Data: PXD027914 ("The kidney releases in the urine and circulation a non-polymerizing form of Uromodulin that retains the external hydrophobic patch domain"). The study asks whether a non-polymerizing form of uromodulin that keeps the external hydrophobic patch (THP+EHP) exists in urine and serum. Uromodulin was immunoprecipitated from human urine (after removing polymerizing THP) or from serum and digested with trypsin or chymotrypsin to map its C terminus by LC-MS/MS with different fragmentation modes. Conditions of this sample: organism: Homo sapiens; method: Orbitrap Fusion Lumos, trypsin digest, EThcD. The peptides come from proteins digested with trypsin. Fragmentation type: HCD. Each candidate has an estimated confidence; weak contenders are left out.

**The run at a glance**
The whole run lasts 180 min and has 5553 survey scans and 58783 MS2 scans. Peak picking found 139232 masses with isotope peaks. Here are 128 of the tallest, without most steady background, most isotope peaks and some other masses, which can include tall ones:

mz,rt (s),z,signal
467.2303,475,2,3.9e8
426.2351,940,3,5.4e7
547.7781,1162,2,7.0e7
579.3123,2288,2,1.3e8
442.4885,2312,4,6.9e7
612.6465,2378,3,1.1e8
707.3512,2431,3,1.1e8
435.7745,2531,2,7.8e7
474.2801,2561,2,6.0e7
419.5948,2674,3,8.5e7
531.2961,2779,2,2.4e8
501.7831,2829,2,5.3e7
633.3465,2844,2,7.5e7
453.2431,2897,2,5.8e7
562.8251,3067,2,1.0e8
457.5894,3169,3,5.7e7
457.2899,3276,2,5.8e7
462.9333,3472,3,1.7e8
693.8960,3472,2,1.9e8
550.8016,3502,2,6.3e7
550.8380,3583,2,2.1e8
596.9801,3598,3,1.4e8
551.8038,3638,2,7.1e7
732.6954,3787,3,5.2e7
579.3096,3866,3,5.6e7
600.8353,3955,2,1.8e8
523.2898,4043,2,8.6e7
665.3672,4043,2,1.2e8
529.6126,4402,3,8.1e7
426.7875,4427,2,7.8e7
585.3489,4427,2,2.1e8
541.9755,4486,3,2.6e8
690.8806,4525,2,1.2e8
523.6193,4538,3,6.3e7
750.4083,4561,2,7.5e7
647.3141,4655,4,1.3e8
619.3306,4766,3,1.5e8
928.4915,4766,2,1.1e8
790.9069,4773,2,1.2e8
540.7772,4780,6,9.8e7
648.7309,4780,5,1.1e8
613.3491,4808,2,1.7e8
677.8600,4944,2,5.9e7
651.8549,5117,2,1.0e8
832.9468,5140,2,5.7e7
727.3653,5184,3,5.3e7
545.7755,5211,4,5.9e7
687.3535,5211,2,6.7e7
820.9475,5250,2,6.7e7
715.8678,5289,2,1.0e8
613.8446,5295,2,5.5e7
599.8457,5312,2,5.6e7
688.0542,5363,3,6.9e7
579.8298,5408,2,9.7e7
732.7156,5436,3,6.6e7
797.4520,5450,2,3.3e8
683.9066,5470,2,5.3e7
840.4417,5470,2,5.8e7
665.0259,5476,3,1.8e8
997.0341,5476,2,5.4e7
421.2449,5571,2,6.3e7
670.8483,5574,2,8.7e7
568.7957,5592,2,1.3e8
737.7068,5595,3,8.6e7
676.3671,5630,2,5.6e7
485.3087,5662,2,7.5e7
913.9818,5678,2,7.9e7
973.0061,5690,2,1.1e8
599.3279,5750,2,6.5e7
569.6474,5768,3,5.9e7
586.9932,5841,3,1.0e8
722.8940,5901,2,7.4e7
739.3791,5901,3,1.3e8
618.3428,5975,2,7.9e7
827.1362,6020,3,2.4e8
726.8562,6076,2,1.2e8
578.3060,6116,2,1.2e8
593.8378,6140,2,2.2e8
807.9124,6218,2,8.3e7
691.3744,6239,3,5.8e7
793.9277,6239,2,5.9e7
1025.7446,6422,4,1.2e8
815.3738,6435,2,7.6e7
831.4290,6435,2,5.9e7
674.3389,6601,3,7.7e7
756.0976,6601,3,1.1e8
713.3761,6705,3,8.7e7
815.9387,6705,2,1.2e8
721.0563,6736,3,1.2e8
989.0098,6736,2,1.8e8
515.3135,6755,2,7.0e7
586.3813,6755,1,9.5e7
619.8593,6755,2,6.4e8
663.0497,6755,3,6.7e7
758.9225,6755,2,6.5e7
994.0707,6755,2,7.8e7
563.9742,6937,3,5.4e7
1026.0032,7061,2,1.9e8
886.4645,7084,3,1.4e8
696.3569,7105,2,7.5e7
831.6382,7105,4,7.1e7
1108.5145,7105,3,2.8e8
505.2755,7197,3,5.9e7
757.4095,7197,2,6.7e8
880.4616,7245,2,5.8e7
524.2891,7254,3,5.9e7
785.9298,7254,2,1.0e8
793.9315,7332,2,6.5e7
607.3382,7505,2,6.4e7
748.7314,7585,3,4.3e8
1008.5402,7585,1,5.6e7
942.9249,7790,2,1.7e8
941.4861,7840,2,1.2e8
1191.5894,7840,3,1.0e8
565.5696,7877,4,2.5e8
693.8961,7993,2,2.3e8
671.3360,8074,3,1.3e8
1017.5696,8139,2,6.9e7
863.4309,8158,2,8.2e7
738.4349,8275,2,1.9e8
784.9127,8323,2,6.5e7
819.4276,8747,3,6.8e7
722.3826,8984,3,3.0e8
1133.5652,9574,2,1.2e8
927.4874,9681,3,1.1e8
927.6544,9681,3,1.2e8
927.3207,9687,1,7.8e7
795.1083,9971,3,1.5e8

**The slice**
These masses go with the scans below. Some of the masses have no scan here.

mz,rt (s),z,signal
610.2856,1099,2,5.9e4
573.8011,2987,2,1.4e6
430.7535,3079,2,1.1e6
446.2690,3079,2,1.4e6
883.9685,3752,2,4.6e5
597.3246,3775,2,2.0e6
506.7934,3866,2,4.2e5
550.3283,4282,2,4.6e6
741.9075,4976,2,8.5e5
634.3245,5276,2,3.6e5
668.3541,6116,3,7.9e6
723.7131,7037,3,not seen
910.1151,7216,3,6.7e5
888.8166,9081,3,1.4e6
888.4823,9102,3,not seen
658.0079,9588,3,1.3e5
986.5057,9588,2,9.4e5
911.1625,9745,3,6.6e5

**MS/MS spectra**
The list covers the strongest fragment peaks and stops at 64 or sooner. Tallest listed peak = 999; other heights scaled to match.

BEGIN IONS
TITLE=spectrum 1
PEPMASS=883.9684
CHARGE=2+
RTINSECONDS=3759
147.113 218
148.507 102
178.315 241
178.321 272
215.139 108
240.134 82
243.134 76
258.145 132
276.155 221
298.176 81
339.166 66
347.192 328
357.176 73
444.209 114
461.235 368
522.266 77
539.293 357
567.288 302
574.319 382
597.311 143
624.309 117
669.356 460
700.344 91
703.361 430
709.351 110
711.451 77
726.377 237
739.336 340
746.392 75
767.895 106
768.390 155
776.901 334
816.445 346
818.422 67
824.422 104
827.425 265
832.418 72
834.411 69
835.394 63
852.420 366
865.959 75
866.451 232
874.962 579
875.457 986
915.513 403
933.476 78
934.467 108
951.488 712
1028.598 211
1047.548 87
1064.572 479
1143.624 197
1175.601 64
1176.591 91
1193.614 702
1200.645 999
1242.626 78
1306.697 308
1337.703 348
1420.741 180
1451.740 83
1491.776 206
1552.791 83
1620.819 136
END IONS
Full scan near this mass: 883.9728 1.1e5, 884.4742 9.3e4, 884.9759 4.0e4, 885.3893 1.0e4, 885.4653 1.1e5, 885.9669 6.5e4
Shortlist:
* LTTNHGDIVLELNAEK - uncertain, 50%
* LTTNHGDIVIELNAEK - uncertain, 50%
Leucine and isoleucine cannot be told apart here.
Fragment annotation for the leading candidate: 147.113 is y1, 215.139 is b2, 243.134 is internal LE, 258.145 is y2-H2O, 276.155 is y2, 298.176 is b3-H2O, 339.166 is internal ELN-H2O, 347.192 is y3, 357.176 is internal ELN, 444.209 is y4-NH3, 461.235 is y4, 539.293 is a5, 567.288 is b5, 574.319 is y5, 597.311 is b11 2+, 624.309 is b6, 669.356 is y12 2+, 703.361 is y6, 726.377 is y13 2+, 739.336 is b7, 746.392 is b14 2+, 767.895 is y14-H2O 2+, 768.390 is y14-NH3 2+, 776.901 is y14 2+, 816.445 is y7, 818.422 is y15-H2O 2+, 824.422 is a8, 827.425 is y15 2+, 834.411 is b8-H2O, 835.394 is b8-NH3, 852.420 is b8, 874.962 is prec-H2O 2+, 875.457 is prec-NH3 2+, 915.513 is y8, 933.476 is b9-H2O, 934.467 is b9-NH3, 951.488 is b9, 1028.598 is y9, 1047.548 is b10-NH3, 1064.572 is b10, 1143.624 is y10, 1175.601 is b11-H2O, 1176.591 is b11-NH3, 1193.614 is b11, 1200.645 is y11, 1306.697 is b12, 1337.703 is y12, 1420.741 is b13, 1451.740 is y13, 1491.776 is b14, 1552.791 is y14, 1620.819 is b15

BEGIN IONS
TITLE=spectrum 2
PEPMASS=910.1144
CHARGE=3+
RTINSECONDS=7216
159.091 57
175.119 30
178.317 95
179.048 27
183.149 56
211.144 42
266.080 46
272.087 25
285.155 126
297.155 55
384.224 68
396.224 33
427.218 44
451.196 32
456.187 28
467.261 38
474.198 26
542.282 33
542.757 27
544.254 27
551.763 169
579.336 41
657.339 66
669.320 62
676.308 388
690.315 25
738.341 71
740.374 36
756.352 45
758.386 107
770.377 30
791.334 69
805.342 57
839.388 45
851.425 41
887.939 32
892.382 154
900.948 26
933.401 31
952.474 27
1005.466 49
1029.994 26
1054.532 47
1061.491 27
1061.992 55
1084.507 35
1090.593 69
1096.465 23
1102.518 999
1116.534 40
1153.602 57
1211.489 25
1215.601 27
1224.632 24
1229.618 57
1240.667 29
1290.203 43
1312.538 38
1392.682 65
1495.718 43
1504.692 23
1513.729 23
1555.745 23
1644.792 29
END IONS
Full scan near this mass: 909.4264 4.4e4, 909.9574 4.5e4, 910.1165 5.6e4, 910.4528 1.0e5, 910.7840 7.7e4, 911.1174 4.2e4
Shortlist:
* GVQVC(cam)LTPAQVASDSIPLTDPQSGC(cam)K - secure, 99%
Fragment annotation: 183.149 is internal IP-CO, 211.144 is internal IP, 285.155 is b3, 297.155 is internal PAQ, 384.224 is b4, 396.224 is internal PAQV, 427.218 is internal PLTD, 451.196 is y4, 467.261 is internal PAQVA, 542.757 is y10-H2O 2+, 544.254 is b5, 551.763 is y10 2+, 657.339 is b6, 676.308 is y6, 740.374 is b7-H2O, 758.386 is b7, 791.334 is y7, 892.382 is y8, 1005.466 is y9, 1054.532 is b10, 1084.507 is y10-H2O, 1102.518 is y10, 1153.602 is b11, 1215.601 is y11, 1224.632 is b12, 1495.718 is b15-H2O, 1504.692 is y14, 1513.729 is b15
Probably co-isolated: TFVHPLEYELYYSC(cam), 2+, precursor 910.92. Ions: 179.048 is y1, 266.080 is y2, 1116.534 is b9, 1229.618 is b10, 1392.682 is b11, 1555.745 is b12

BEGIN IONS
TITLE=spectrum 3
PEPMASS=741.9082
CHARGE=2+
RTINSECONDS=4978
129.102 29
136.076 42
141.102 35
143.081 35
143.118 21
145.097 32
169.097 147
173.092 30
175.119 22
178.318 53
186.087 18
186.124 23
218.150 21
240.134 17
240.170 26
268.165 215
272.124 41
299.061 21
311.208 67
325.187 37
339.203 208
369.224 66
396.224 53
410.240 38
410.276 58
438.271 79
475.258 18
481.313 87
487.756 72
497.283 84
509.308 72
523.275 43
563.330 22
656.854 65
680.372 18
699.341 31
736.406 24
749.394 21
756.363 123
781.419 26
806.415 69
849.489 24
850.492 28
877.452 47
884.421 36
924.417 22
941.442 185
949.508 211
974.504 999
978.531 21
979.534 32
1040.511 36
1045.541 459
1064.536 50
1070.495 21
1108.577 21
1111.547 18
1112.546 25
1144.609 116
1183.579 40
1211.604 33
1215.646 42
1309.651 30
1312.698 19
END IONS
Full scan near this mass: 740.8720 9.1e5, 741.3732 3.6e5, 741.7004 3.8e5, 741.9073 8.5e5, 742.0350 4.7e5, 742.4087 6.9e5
Shortlist:
* GLPAVAPAGGEAFVAR - secure, 99%
Fragment annotation: 141.102 is internal PA-CO, 143.118 is a2, 169.097 is internal PA, 175.119 is y1, 186.087 is internal AGG, 240.134 is internal APA, 240.170 is a3, 268.165 is b3, 311.208 is a4, 339.203 is b4, 410.276 is a5, 438.271 is b5, 481.313 is a6, 487.756 is y10 2+, 509.308 is b6, 523.275 is y11 2+, 563.330 is y5, 656.854 is y14 2+, 749.394 is y7, 806.415 is y8, 877.452 is y9, 974.504 is y10, 1045.541 is y11, 1144.609 is y12, 1215.646 is y13, 1312.698 is y14

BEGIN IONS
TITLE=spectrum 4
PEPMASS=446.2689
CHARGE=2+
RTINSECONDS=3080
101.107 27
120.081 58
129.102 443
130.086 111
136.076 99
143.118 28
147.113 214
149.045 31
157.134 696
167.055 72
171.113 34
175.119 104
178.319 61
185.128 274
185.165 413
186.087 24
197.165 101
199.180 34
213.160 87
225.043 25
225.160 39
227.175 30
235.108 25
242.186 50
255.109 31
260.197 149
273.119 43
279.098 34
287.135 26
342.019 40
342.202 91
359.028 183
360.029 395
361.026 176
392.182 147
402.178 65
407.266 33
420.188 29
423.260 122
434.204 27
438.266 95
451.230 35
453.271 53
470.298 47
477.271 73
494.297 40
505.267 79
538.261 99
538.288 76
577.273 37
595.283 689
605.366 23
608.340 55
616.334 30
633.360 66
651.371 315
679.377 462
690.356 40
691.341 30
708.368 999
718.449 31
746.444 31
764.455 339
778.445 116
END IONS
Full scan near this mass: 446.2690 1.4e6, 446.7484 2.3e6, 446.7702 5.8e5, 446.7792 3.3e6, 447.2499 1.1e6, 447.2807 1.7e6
Shortlist:
* LVANSFLK - secure, 99%
Fragment annotation: 101.107 is K immonium, 120.081 is F immonium, 129.102 is y1-H2O, 130.086 is y1-NH3, 147.113 is y1, 185.165 is a2, 213.160 is b2, 255.109 is internal ANS-H2O, 260.197 is y2, 273.119 is internal ANS, 407.266 is y3, 420.188 is internal ANSF, 477.271 is y4-NH3, 494.297 is y4, 608.340 is y5, 679.377 is y6, 778.445 is y7
Probably co-isolated: KLLDYLK, 2+, precursor 446.78. Ions: 242.186 is b2, 423.260 is y3, 470.298 is b4, 538.288 is y4, 633.360 is b5, 651.371 is y5, 746.444 is b6, 764.455 is y6

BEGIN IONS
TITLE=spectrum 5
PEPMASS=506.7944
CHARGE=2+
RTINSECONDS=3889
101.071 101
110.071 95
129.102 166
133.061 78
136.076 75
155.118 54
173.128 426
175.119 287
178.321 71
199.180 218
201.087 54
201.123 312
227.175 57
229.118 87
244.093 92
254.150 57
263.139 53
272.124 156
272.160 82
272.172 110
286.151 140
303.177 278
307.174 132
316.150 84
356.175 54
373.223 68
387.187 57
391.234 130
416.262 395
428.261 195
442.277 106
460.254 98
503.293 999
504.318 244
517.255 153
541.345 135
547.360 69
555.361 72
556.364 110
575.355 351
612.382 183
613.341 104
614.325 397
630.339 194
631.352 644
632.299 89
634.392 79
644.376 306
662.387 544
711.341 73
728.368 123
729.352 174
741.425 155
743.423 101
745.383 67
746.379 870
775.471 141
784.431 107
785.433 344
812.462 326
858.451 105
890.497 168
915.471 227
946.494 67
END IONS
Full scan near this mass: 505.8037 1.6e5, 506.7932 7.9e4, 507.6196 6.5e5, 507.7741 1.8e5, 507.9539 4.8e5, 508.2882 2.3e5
Shortlist:
* SLAEALGVPR - probable, 95%
Fragment annotation: 173.128 is a2, 175.119 is y1, 201.123 is b2, 254.150 is b3-H2O, 272.160 is b3, 272.172 is y2, 428.261 is y4, 541.345 is y5, 612.382 is y6, 812.462 is y8
Probably co-isolated: KYVLASLDQSLQR, 3+, precursor 507.62. Ions: 303.177 is y2, 391.234 is b3, 416.262 is y3, 503.293 is y4, 504.318 is b4, 575.355 is b5, 631.352 is y5, 662.387 is b6, 746.379 is y6, 775.471 is b7, 890.497 is b8, 946.494 is y8

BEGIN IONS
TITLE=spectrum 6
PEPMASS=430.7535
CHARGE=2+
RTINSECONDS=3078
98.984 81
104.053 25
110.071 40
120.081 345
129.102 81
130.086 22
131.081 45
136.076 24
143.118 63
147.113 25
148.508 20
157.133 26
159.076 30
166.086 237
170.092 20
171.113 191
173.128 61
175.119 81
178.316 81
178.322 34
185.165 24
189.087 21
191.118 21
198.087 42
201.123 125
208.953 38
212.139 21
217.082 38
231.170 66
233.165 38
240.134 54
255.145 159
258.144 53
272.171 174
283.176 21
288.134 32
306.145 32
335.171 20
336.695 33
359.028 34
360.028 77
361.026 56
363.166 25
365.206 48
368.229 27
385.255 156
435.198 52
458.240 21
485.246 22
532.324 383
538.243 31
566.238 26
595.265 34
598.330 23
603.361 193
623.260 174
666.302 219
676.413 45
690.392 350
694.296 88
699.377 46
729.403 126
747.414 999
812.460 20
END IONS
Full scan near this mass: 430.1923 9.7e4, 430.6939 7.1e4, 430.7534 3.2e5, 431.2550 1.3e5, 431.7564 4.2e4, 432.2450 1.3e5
Shortlist:
* IGSAFLPR - secure, 99%
Fragment annotation: 120.081 is F immonium, 131.081 is internal SA-CO, 143.118 is a2, 159.076 is internal SA, 171.113 is b2, 175.119 is y1, 240.134 is b3-H2O, 255.145 is y2-NH3, 258.144 is b3, 272.171 is y2, 288.134 is internal SAF-H2O, 306.145 is internal SAF, 336.695 is y6-H2O 2+, 363.166 is internal GSAF, 365.206 is y7-H2O 2+, 368.229 is y3-NH3, 385.255 is y3, 458.240 is b5-H2O, 532.324 is y4, 603.361 is y5, 690.392 is y6, 729.403 is y7-H2O, 747.414 is y7
Probably co-isolated: RDYMGAF, 2+, precursor 430.19. Ions: 166.086 is y1, 435.198 is b3, 566.238 is b4, 623.260 is b5, 694.296 is b6

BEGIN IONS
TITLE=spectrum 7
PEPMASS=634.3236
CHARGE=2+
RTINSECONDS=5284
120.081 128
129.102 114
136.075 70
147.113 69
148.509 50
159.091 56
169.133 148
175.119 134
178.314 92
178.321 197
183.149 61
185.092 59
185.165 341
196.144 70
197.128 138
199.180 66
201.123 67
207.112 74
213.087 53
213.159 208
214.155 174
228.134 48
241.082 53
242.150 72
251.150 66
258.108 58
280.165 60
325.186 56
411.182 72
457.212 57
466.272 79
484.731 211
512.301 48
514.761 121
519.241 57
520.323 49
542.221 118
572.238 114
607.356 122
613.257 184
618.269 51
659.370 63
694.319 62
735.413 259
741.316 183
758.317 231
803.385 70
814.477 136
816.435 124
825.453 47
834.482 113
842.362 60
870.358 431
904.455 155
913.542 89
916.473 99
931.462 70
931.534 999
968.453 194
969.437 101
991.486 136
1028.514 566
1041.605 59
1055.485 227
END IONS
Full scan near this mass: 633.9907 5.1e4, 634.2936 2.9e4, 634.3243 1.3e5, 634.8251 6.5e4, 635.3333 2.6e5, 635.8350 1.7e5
Shortlist:
* VLSPLWDM(ox)YK - secure, 99%
Fragment annotation: 129.102 is y1-H2O, 136.075 is Y immonium, 147.113 is y1, 159.091 is W immonium, 185.165 is a2, 213.159 is b2, 457.212 is y3, 484.731 is y7 2+, 519.241 is y8-H2O 2+, 572.238 is y4, 694.319 is y5-CH4SO, 758.317 is y5, 904.455 is y7-CH4SO, 968.453 is y7, 991.486 is y8-CH4SO, 1055.485 is y8

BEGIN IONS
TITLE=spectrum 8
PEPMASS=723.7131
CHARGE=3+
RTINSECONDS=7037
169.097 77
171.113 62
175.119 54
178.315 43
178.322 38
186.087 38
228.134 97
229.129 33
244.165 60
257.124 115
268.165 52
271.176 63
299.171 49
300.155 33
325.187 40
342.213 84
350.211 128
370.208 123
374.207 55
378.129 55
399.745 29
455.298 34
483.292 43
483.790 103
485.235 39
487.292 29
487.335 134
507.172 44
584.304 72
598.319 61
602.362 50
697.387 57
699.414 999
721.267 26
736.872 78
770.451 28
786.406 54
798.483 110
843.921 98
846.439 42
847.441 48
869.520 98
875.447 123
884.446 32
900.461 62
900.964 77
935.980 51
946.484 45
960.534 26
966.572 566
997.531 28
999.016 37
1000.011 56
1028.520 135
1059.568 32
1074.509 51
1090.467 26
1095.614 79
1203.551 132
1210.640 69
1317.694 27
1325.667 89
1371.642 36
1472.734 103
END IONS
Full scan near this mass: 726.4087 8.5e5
Shortlist:
* IGGAALDVFDDEPAVPDALKR - secure, 99%
Fragment annotation: 169.097 is internal PA, 171.113 is b2, 175.119 is y1, 186.087 is internal GGA, 228.134 is b3, 257.124 is internal GGAA, 268.165 is internal PAV, 271.176 is a4, 299.171 is b4, 300.155 is internal ALD, 342.213 is a5, 350.211 is y6 2+, 370.208 is b5, 378.129 is internal FDD, 399.745 is y7 2+, 455.298 is a6, 483.292 is b6, 483.790 is y9 2+, 487.335 is y4, 507.172 is internal FDDE, 598.319 is b7, 602.362 is y5, 697.387 is b8, 699.414 is y6, 736.872 is y13 2+, 786.406 is y14 2+, 798.483 is y7, 843.921 is y15 2+, 869.520 is y8, 900.461 is y16 2+, 900.964 is y16 2+ 13C, 935.980 is y17 2+, 966.572 is y9, 1000.011 is y19 2+, 1028.520 is y20 2+, 1074.509 is b11, 1095.614 is y10, 1203.551 is b12, 1210.640 is y11, 1325.667 is y12, 1371.642 is b14, 1472.734 is y13

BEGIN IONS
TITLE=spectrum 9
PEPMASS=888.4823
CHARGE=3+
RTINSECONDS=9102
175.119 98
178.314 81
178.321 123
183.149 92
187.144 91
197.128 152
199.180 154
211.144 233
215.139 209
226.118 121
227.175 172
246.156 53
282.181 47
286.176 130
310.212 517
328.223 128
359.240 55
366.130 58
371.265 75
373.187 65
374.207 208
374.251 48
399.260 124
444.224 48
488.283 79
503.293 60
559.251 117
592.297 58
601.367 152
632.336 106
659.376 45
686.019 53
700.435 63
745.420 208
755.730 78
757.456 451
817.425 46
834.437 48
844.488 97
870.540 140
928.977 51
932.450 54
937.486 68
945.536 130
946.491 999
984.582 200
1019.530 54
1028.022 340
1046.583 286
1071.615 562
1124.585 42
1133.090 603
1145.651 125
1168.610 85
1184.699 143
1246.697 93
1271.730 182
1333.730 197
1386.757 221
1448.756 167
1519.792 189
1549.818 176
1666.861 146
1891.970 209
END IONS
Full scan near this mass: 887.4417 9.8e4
Shortlist:
* ITLAPLYPQFADSTVTTVIEEAKR - probable, 95%
Fragment annotation: 175.119 is y1, 183.149 is internal PL-CO, 187.144 is a2, 197.128 is b2-H2O, 211.144 is internal PL, 215.139 is b2, 226.118 is internal PQ, 282.181 is internal LAP, 286.176 is internal TLA, 310.212 is b3-H2O, 328.223 is b3, 371.265 is a4, 373.187 is internal PQF, 374.207 is internal PLY, 374.251 is y3, 399.260 is b4, 444.224 is internal PQFA, 503.293 is y4, 559.251 is internal PQFAD, 632.336 is y5, 745.420 is y6, 844.488 is y7, 937.486 is y17-H2O 2+, 945.536 is y8, 946.491 is y17 2+, 1028.022 is y18 2+, 1046.583 is y9, 1124.585 is y20-NH3 2+, 1133.090 is y20 2+, 1145.651 is y10, 1168.610 is y21 2+, 1246.697 is y11, 1333.730 is y12, 1448.756 is y13, 1519.792 is y14, 1666.861 is y15, 1891.970 is y17
Probably co-isolated: LLYDSLSNLGVLEIAR, 2+, precursor 888.50. Ions: 227.175 is b2, 246.156 is y2, 359.240 is y3, 488.283 is y4, 592.297 is b5, 601.367 is y5, 700.435 is y6, 757.456 is y7, 870.540 is y8, 984.582 is y9, 1071.615 is y10, 1184.699 is y11, 1271.730 is y12, 1386.757 is y13, 1549.818 is y14

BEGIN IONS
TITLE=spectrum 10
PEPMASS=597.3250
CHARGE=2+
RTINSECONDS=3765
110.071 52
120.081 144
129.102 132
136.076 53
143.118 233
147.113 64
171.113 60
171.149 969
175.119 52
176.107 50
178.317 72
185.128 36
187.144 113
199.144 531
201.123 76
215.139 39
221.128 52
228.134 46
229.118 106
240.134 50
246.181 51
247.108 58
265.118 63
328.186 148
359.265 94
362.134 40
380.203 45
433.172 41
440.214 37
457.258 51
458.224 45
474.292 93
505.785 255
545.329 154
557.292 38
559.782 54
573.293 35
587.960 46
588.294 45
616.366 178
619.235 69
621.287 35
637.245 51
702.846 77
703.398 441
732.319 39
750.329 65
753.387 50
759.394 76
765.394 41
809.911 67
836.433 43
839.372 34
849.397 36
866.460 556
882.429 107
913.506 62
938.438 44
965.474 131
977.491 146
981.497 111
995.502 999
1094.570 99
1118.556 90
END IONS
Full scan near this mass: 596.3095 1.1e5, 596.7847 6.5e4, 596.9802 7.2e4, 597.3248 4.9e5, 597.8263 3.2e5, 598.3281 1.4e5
Shortlist:
* VVEYSAADLVK - secure, 99%
Fragment annotation: 129.102 is y1-H2O, 136.076 is Y immonium, 147.113 is y1, 171.149 is a2, 199.144 is b2, 201.123 is internal VE-CO, 229.118 is internal VE, 246.181 is y2, 328.186 is b3, 359.265 is y3, 474.292 is y4, 545.329 is y5, 616.366 is y6, 703.398 is y7, 866.460 is y8, 977.491 is y9-H2O, 995.502 is y9, 1094.570 is y10

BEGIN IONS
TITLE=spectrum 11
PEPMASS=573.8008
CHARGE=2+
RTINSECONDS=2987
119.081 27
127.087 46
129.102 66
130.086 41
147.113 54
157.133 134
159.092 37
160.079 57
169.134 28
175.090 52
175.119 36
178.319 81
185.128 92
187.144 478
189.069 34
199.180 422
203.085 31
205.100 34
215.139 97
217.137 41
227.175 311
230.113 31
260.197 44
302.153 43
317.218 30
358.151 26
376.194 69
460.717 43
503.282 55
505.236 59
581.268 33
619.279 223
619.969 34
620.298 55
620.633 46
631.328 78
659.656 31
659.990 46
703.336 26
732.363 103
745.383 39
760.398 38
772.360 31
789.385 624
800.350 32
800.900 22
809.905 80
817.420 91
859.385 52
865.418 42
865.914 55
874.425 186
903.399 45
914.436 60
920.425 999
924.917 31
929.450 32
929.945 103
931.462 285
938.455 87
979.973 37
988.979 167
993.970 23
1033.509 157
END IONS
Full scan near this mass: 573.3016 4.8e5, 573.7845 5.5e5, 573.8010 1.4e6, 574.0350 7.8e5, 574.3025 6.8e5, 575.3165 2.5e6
Shortlist:
* ILMGLNESNR - probable, 95%
Fragment annotation: 175.119 is y1, 189.069 is internal MG, 199.180 is a2, 227.175 is b2, 302.153 is internal LMG, 376.194 is y3, 460.717 is y8 2+, 505.236 is y4, 619.279 is y5, 732.363 is y6, 772.360 is y7-NH3, 789.385 is y7, 903.399 is y8-NH3, 920.425 is y8, 1033.509 is y9

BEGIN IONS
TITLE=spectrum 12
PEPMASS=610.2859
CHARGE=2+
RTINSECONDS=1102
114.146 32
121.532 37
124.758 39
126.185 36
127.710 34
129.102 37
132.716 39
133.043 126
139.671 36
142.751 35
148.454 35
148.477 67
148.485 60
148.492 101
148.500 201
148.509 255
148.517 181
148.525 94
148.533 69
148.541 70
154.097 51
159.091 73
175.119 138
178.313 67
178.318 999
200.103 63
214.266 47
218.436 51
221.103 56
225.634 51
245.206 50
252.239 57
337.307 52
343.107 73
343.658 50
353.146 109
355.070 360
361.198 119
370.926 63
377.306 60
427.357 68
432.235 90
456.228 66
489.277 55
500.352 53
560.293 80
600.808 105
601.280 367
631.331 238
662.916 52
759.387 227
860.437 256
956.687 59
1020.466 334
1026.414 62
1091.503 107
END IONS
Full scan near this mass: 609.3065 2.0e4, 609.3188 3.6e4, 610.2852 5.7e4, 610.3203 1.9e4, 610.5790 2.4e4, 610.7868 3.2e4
Shortlist:
* QAC(cam)TQAQAWR - secure, 99%
Fragment annotation: 133.043 is C(cam) immonium, 159.091 is W immonium, 175.119 is y1, 200.103 is b2, 343.107 is b3-NH3, 361.198 is y2, 432.235 is y3, 560.293 is y4, 601.280 is prec-H2O 2+, 631.331 is y5, 759.387 is y6, 860.437 is y7, 1020.466 is y8, 1091.503 is y9

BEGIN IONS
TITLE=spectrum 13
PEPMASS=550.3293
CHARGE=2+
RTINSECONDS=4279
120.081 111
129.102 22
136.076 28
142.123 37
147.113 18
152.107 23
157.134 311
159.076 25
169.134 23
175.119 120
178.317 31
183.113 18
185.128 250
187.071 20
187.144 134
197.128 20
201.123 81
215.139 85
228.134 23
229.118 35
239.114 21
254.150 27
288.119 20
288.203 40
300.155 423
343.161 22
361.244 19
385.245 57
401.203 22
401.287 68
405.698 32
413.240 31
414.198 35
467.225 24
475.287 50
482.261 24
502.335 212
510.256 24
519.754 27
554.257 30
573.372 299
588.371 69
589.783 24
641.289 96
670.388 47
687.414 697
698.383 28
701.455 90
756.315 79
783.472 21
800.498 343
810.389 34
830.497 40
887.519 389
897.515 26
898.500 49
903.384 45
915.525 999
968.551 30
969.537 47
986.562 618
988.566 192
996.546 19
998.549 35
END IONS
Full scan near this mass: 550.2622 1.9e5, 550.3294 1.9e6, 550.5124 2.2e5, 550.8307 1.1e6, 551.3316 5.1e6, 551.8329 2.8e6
Shortlist:
* IADLNATLIR - secure, 99%
Fragment annotation: 157.134 is a2, 159.076 is internal AD-CO, 175.119 is y1, 185.128 is b2, 187.071 is internal AD, 187.144 is internal TL-CO, 197.128 is internal TL-H2O, 201.123 is internal DL-CO, 215.139 is internal TL, 228.134 is internal LN, 229.118 is internal DL, 288.203 is y2, 300.155 is b3, 343.161 is internal DLN, 385.245 is a4, 401.287 is y3, 413.240 is b4, 414.198 is internal ADLN, 502.335 is y4, 510.256 is b5-NH3, 573.372 is y5, 670.388 is y6-NH3, 687.414 is y6, 783.472 is y7-NH3, 800.498 is y7, 897.515 is y8-H2O, 898.500 is y8-NH3, 915.525 is y8, 968.551 is y9-H2O, 969.537 is y9-NH3, 986.562 is y9

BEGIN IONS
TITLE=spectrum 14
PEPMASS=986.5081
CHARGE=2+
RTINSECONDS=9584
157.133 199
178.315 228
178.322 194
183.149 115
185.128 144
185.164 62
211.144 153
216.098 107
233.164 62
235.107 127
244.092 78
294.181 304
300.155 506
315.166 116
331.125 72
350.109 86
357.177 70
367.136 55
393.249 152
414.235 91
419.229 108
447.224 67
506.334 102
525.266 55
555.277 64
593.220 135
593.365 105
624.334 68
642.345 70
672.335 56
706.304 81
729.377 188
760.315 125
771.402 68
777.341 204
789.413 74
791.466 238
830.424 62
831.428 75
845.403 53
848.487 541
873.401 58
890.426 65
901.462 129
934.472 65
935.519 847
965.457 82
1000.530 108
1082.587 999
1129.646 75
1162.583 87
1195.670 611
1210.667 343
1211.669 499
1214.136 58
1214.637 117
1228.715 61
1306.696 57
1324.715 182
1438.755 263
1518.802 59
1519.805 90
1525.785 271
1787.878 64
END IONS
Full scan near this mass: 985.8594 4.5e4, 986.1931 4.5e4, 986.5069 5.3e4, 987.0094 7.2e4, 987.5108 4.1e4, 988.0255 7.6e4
Shortlist:
* AIDFSNELFSGPTSLVFK - secure, 99%
Fragment annotation: 157.133 is a2, 185.128 is b2, 216.098 is internal NE-CO, 235.107 is internal FS, 244.092 is internal NE, 294.181 is y2, 300.155 is b3, 331.125 is internal SNE, 357.177 is internal NEL, 393.249 is y3, 419.229 is a4, 447.224 is b4, 506.334 is y4, 593.365 is y5, 760.315 is b7-NH3, 777.341 is b7, 791.466 is y7, 848.487 is y8, 873.401 is b8-NH3, 890.426 is b8, 935.519 is y9, 1082.587 is y10, 1195.670 is y11, 1306.696 is y12-H2O, 1324.715 is y12, 1438.755 is y13, 1525.785 is y14, 1787.878 is y16
Probably co-isolated: FINTMTQQPTVEQLIPLVATPDQELK, 3+, precursor 985.53. Ions: 729.377 is y6, 830.424 is y7, 901.462 is y8, 1000.530 is y9, 1210.667 is y11

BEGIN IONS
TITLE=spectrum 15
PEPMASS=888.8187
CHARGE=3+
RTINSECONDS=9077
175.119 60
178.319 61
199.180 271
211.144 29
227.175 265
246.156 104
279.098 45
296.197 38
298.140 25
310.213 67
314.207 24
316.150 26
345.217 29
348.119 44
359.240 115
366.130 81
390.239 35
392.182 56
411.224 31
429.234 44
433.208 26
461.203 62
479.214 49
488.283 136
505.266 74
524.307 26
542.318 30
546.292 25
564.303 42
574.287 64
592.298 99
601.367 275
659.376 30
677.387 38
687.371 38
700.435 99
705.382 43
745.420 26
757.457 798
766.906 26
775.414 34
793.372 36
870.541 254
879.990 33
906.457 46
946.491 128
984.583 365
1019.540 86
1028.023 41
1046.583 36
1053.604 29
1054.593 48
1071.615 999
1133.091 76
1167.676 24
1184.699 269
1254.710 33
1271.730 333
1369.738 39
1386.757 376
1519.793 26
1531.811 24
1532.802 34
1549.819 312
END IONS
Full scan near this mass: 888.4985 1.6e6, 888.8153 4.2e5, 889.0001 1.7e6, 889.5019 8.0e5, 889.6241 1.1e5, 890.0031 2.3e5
Shortlist:
* ITLAPLYPQFADSTVTTVIEEAKR picked at isotope +1 - uncertain, 45%
* ITIAPLYPQFADSTVTTVIEEAKR picked at isotope +1 - uncertain, 45%
Leucine and isoleucine cannot be told apart here.
Fragment annotation for the leading candidate: 175.119 is y1, 310.213 is b3-H2O, 745.420 is y6, 946.491 is y17 2+, 1028.023 is y18 2+, 1046.583 is y9, 1133.091 is y20 2+, 1519.793 is y14

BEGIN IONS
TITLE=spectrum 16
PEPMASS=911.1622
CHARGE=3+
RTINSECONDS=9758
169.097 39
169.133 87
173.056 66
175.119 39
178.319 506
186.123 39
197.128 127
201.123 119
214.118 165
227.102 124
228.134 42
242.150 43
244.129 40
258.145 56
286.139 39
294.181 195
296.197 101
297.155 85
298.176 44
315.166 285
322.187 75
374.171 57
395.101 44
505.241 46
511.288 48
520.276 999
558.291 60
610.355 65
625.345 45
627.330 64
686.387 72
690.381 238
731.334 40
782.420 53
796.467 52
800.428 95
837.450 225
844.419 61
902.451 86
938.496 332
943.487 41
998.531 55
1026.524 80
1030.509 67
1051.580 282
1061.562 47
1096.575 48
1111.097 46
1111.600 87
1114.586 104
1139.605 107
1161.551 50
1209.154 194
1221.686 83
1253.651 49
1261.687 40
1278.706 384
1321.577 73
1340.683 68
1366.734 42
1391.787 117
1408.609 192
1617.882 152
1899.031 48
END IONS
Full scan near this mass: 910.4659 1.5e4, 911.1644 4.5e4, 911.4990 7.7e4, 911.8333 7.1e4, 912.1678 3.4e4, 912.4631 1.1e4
Shortlist:
* GGVTPVVFDKNPEIGGLLTFGIPEFK - secure, 99%
Fragment annotation: 169.133 is internal PV-CO, 186.123 is a3, 197.128 is internal PV, 201.123 is internal VT, 214.118 is b3, 227.102 is internal PE, 228.134 is internal IGG, 244.129 is internal DK, 258.145 is internal GVT, 294.181 is y2, 296.197 is internal PVV, 297.155 is b4-H2O, 298.176 is internal VTP, 315.166 is b4, 374.171 is internal PEF, 505.241 is internal FDKN, 511.288 is b6, 520.276 is y4, 558.291 is internal PVVFD, 610.355 is b7, 686.387 is internal PVVFDK, 690.381 is y6, 837.450 is y7, 938.496 is y8, 1051.580 is y9, 1061.562 is y19 2+, 1096.575 is b11-H2O, 1111.097 is y20 2+, 1111.600 is y20 2+ 13C, 1114.586 is b11, 1209.154 is y22 2+, 1221.686 is y11, 1261.687 is y12-NH3, 1278.706 is y12, 1340.683 is b13, 1391.787 is y13, 1617.882 is y15

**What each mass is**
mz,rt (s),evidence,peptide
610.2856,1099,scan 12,QAC(cam)TQAQAWR
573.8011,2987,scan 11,ILMGLNESNR
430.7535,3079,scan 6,IGSAFLPR
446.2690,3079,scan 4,LVANSFLK
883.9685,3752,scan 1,LTTNHGDIVLELNAEK (I or L uncertain)
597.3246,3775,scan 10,VVEYSAADLVK
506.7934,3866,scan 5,SLAEALGVPR
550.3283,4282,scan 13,IADLNATLIR
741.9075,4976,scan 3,GLPAVAPAGGEAFVAR
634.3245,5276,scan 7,VLSPLWDM(ox)YK
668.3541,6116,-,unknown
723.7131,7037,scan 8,IGGAALDVFDDEPAVPDALKR
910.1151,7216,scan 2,GVQVC(cam)LTPAQVASDSIPLTDPQSGC(cam)K
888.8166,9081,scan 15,ITLAPLYPQFADSTVTTVIEEAKR picked at isotope +1 (I or L uncertain)
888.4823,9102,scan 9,ITLAPLYPQFADSTVTTVIEEAKR
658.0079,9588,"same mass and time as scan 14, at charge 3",AIDFSNELFSGPTSLVFK
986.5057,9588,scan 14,AIDFSNELFSGPTSLVFK
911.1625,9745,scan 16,GGVTPVVFDKNPEIGGLLTFGIPEFK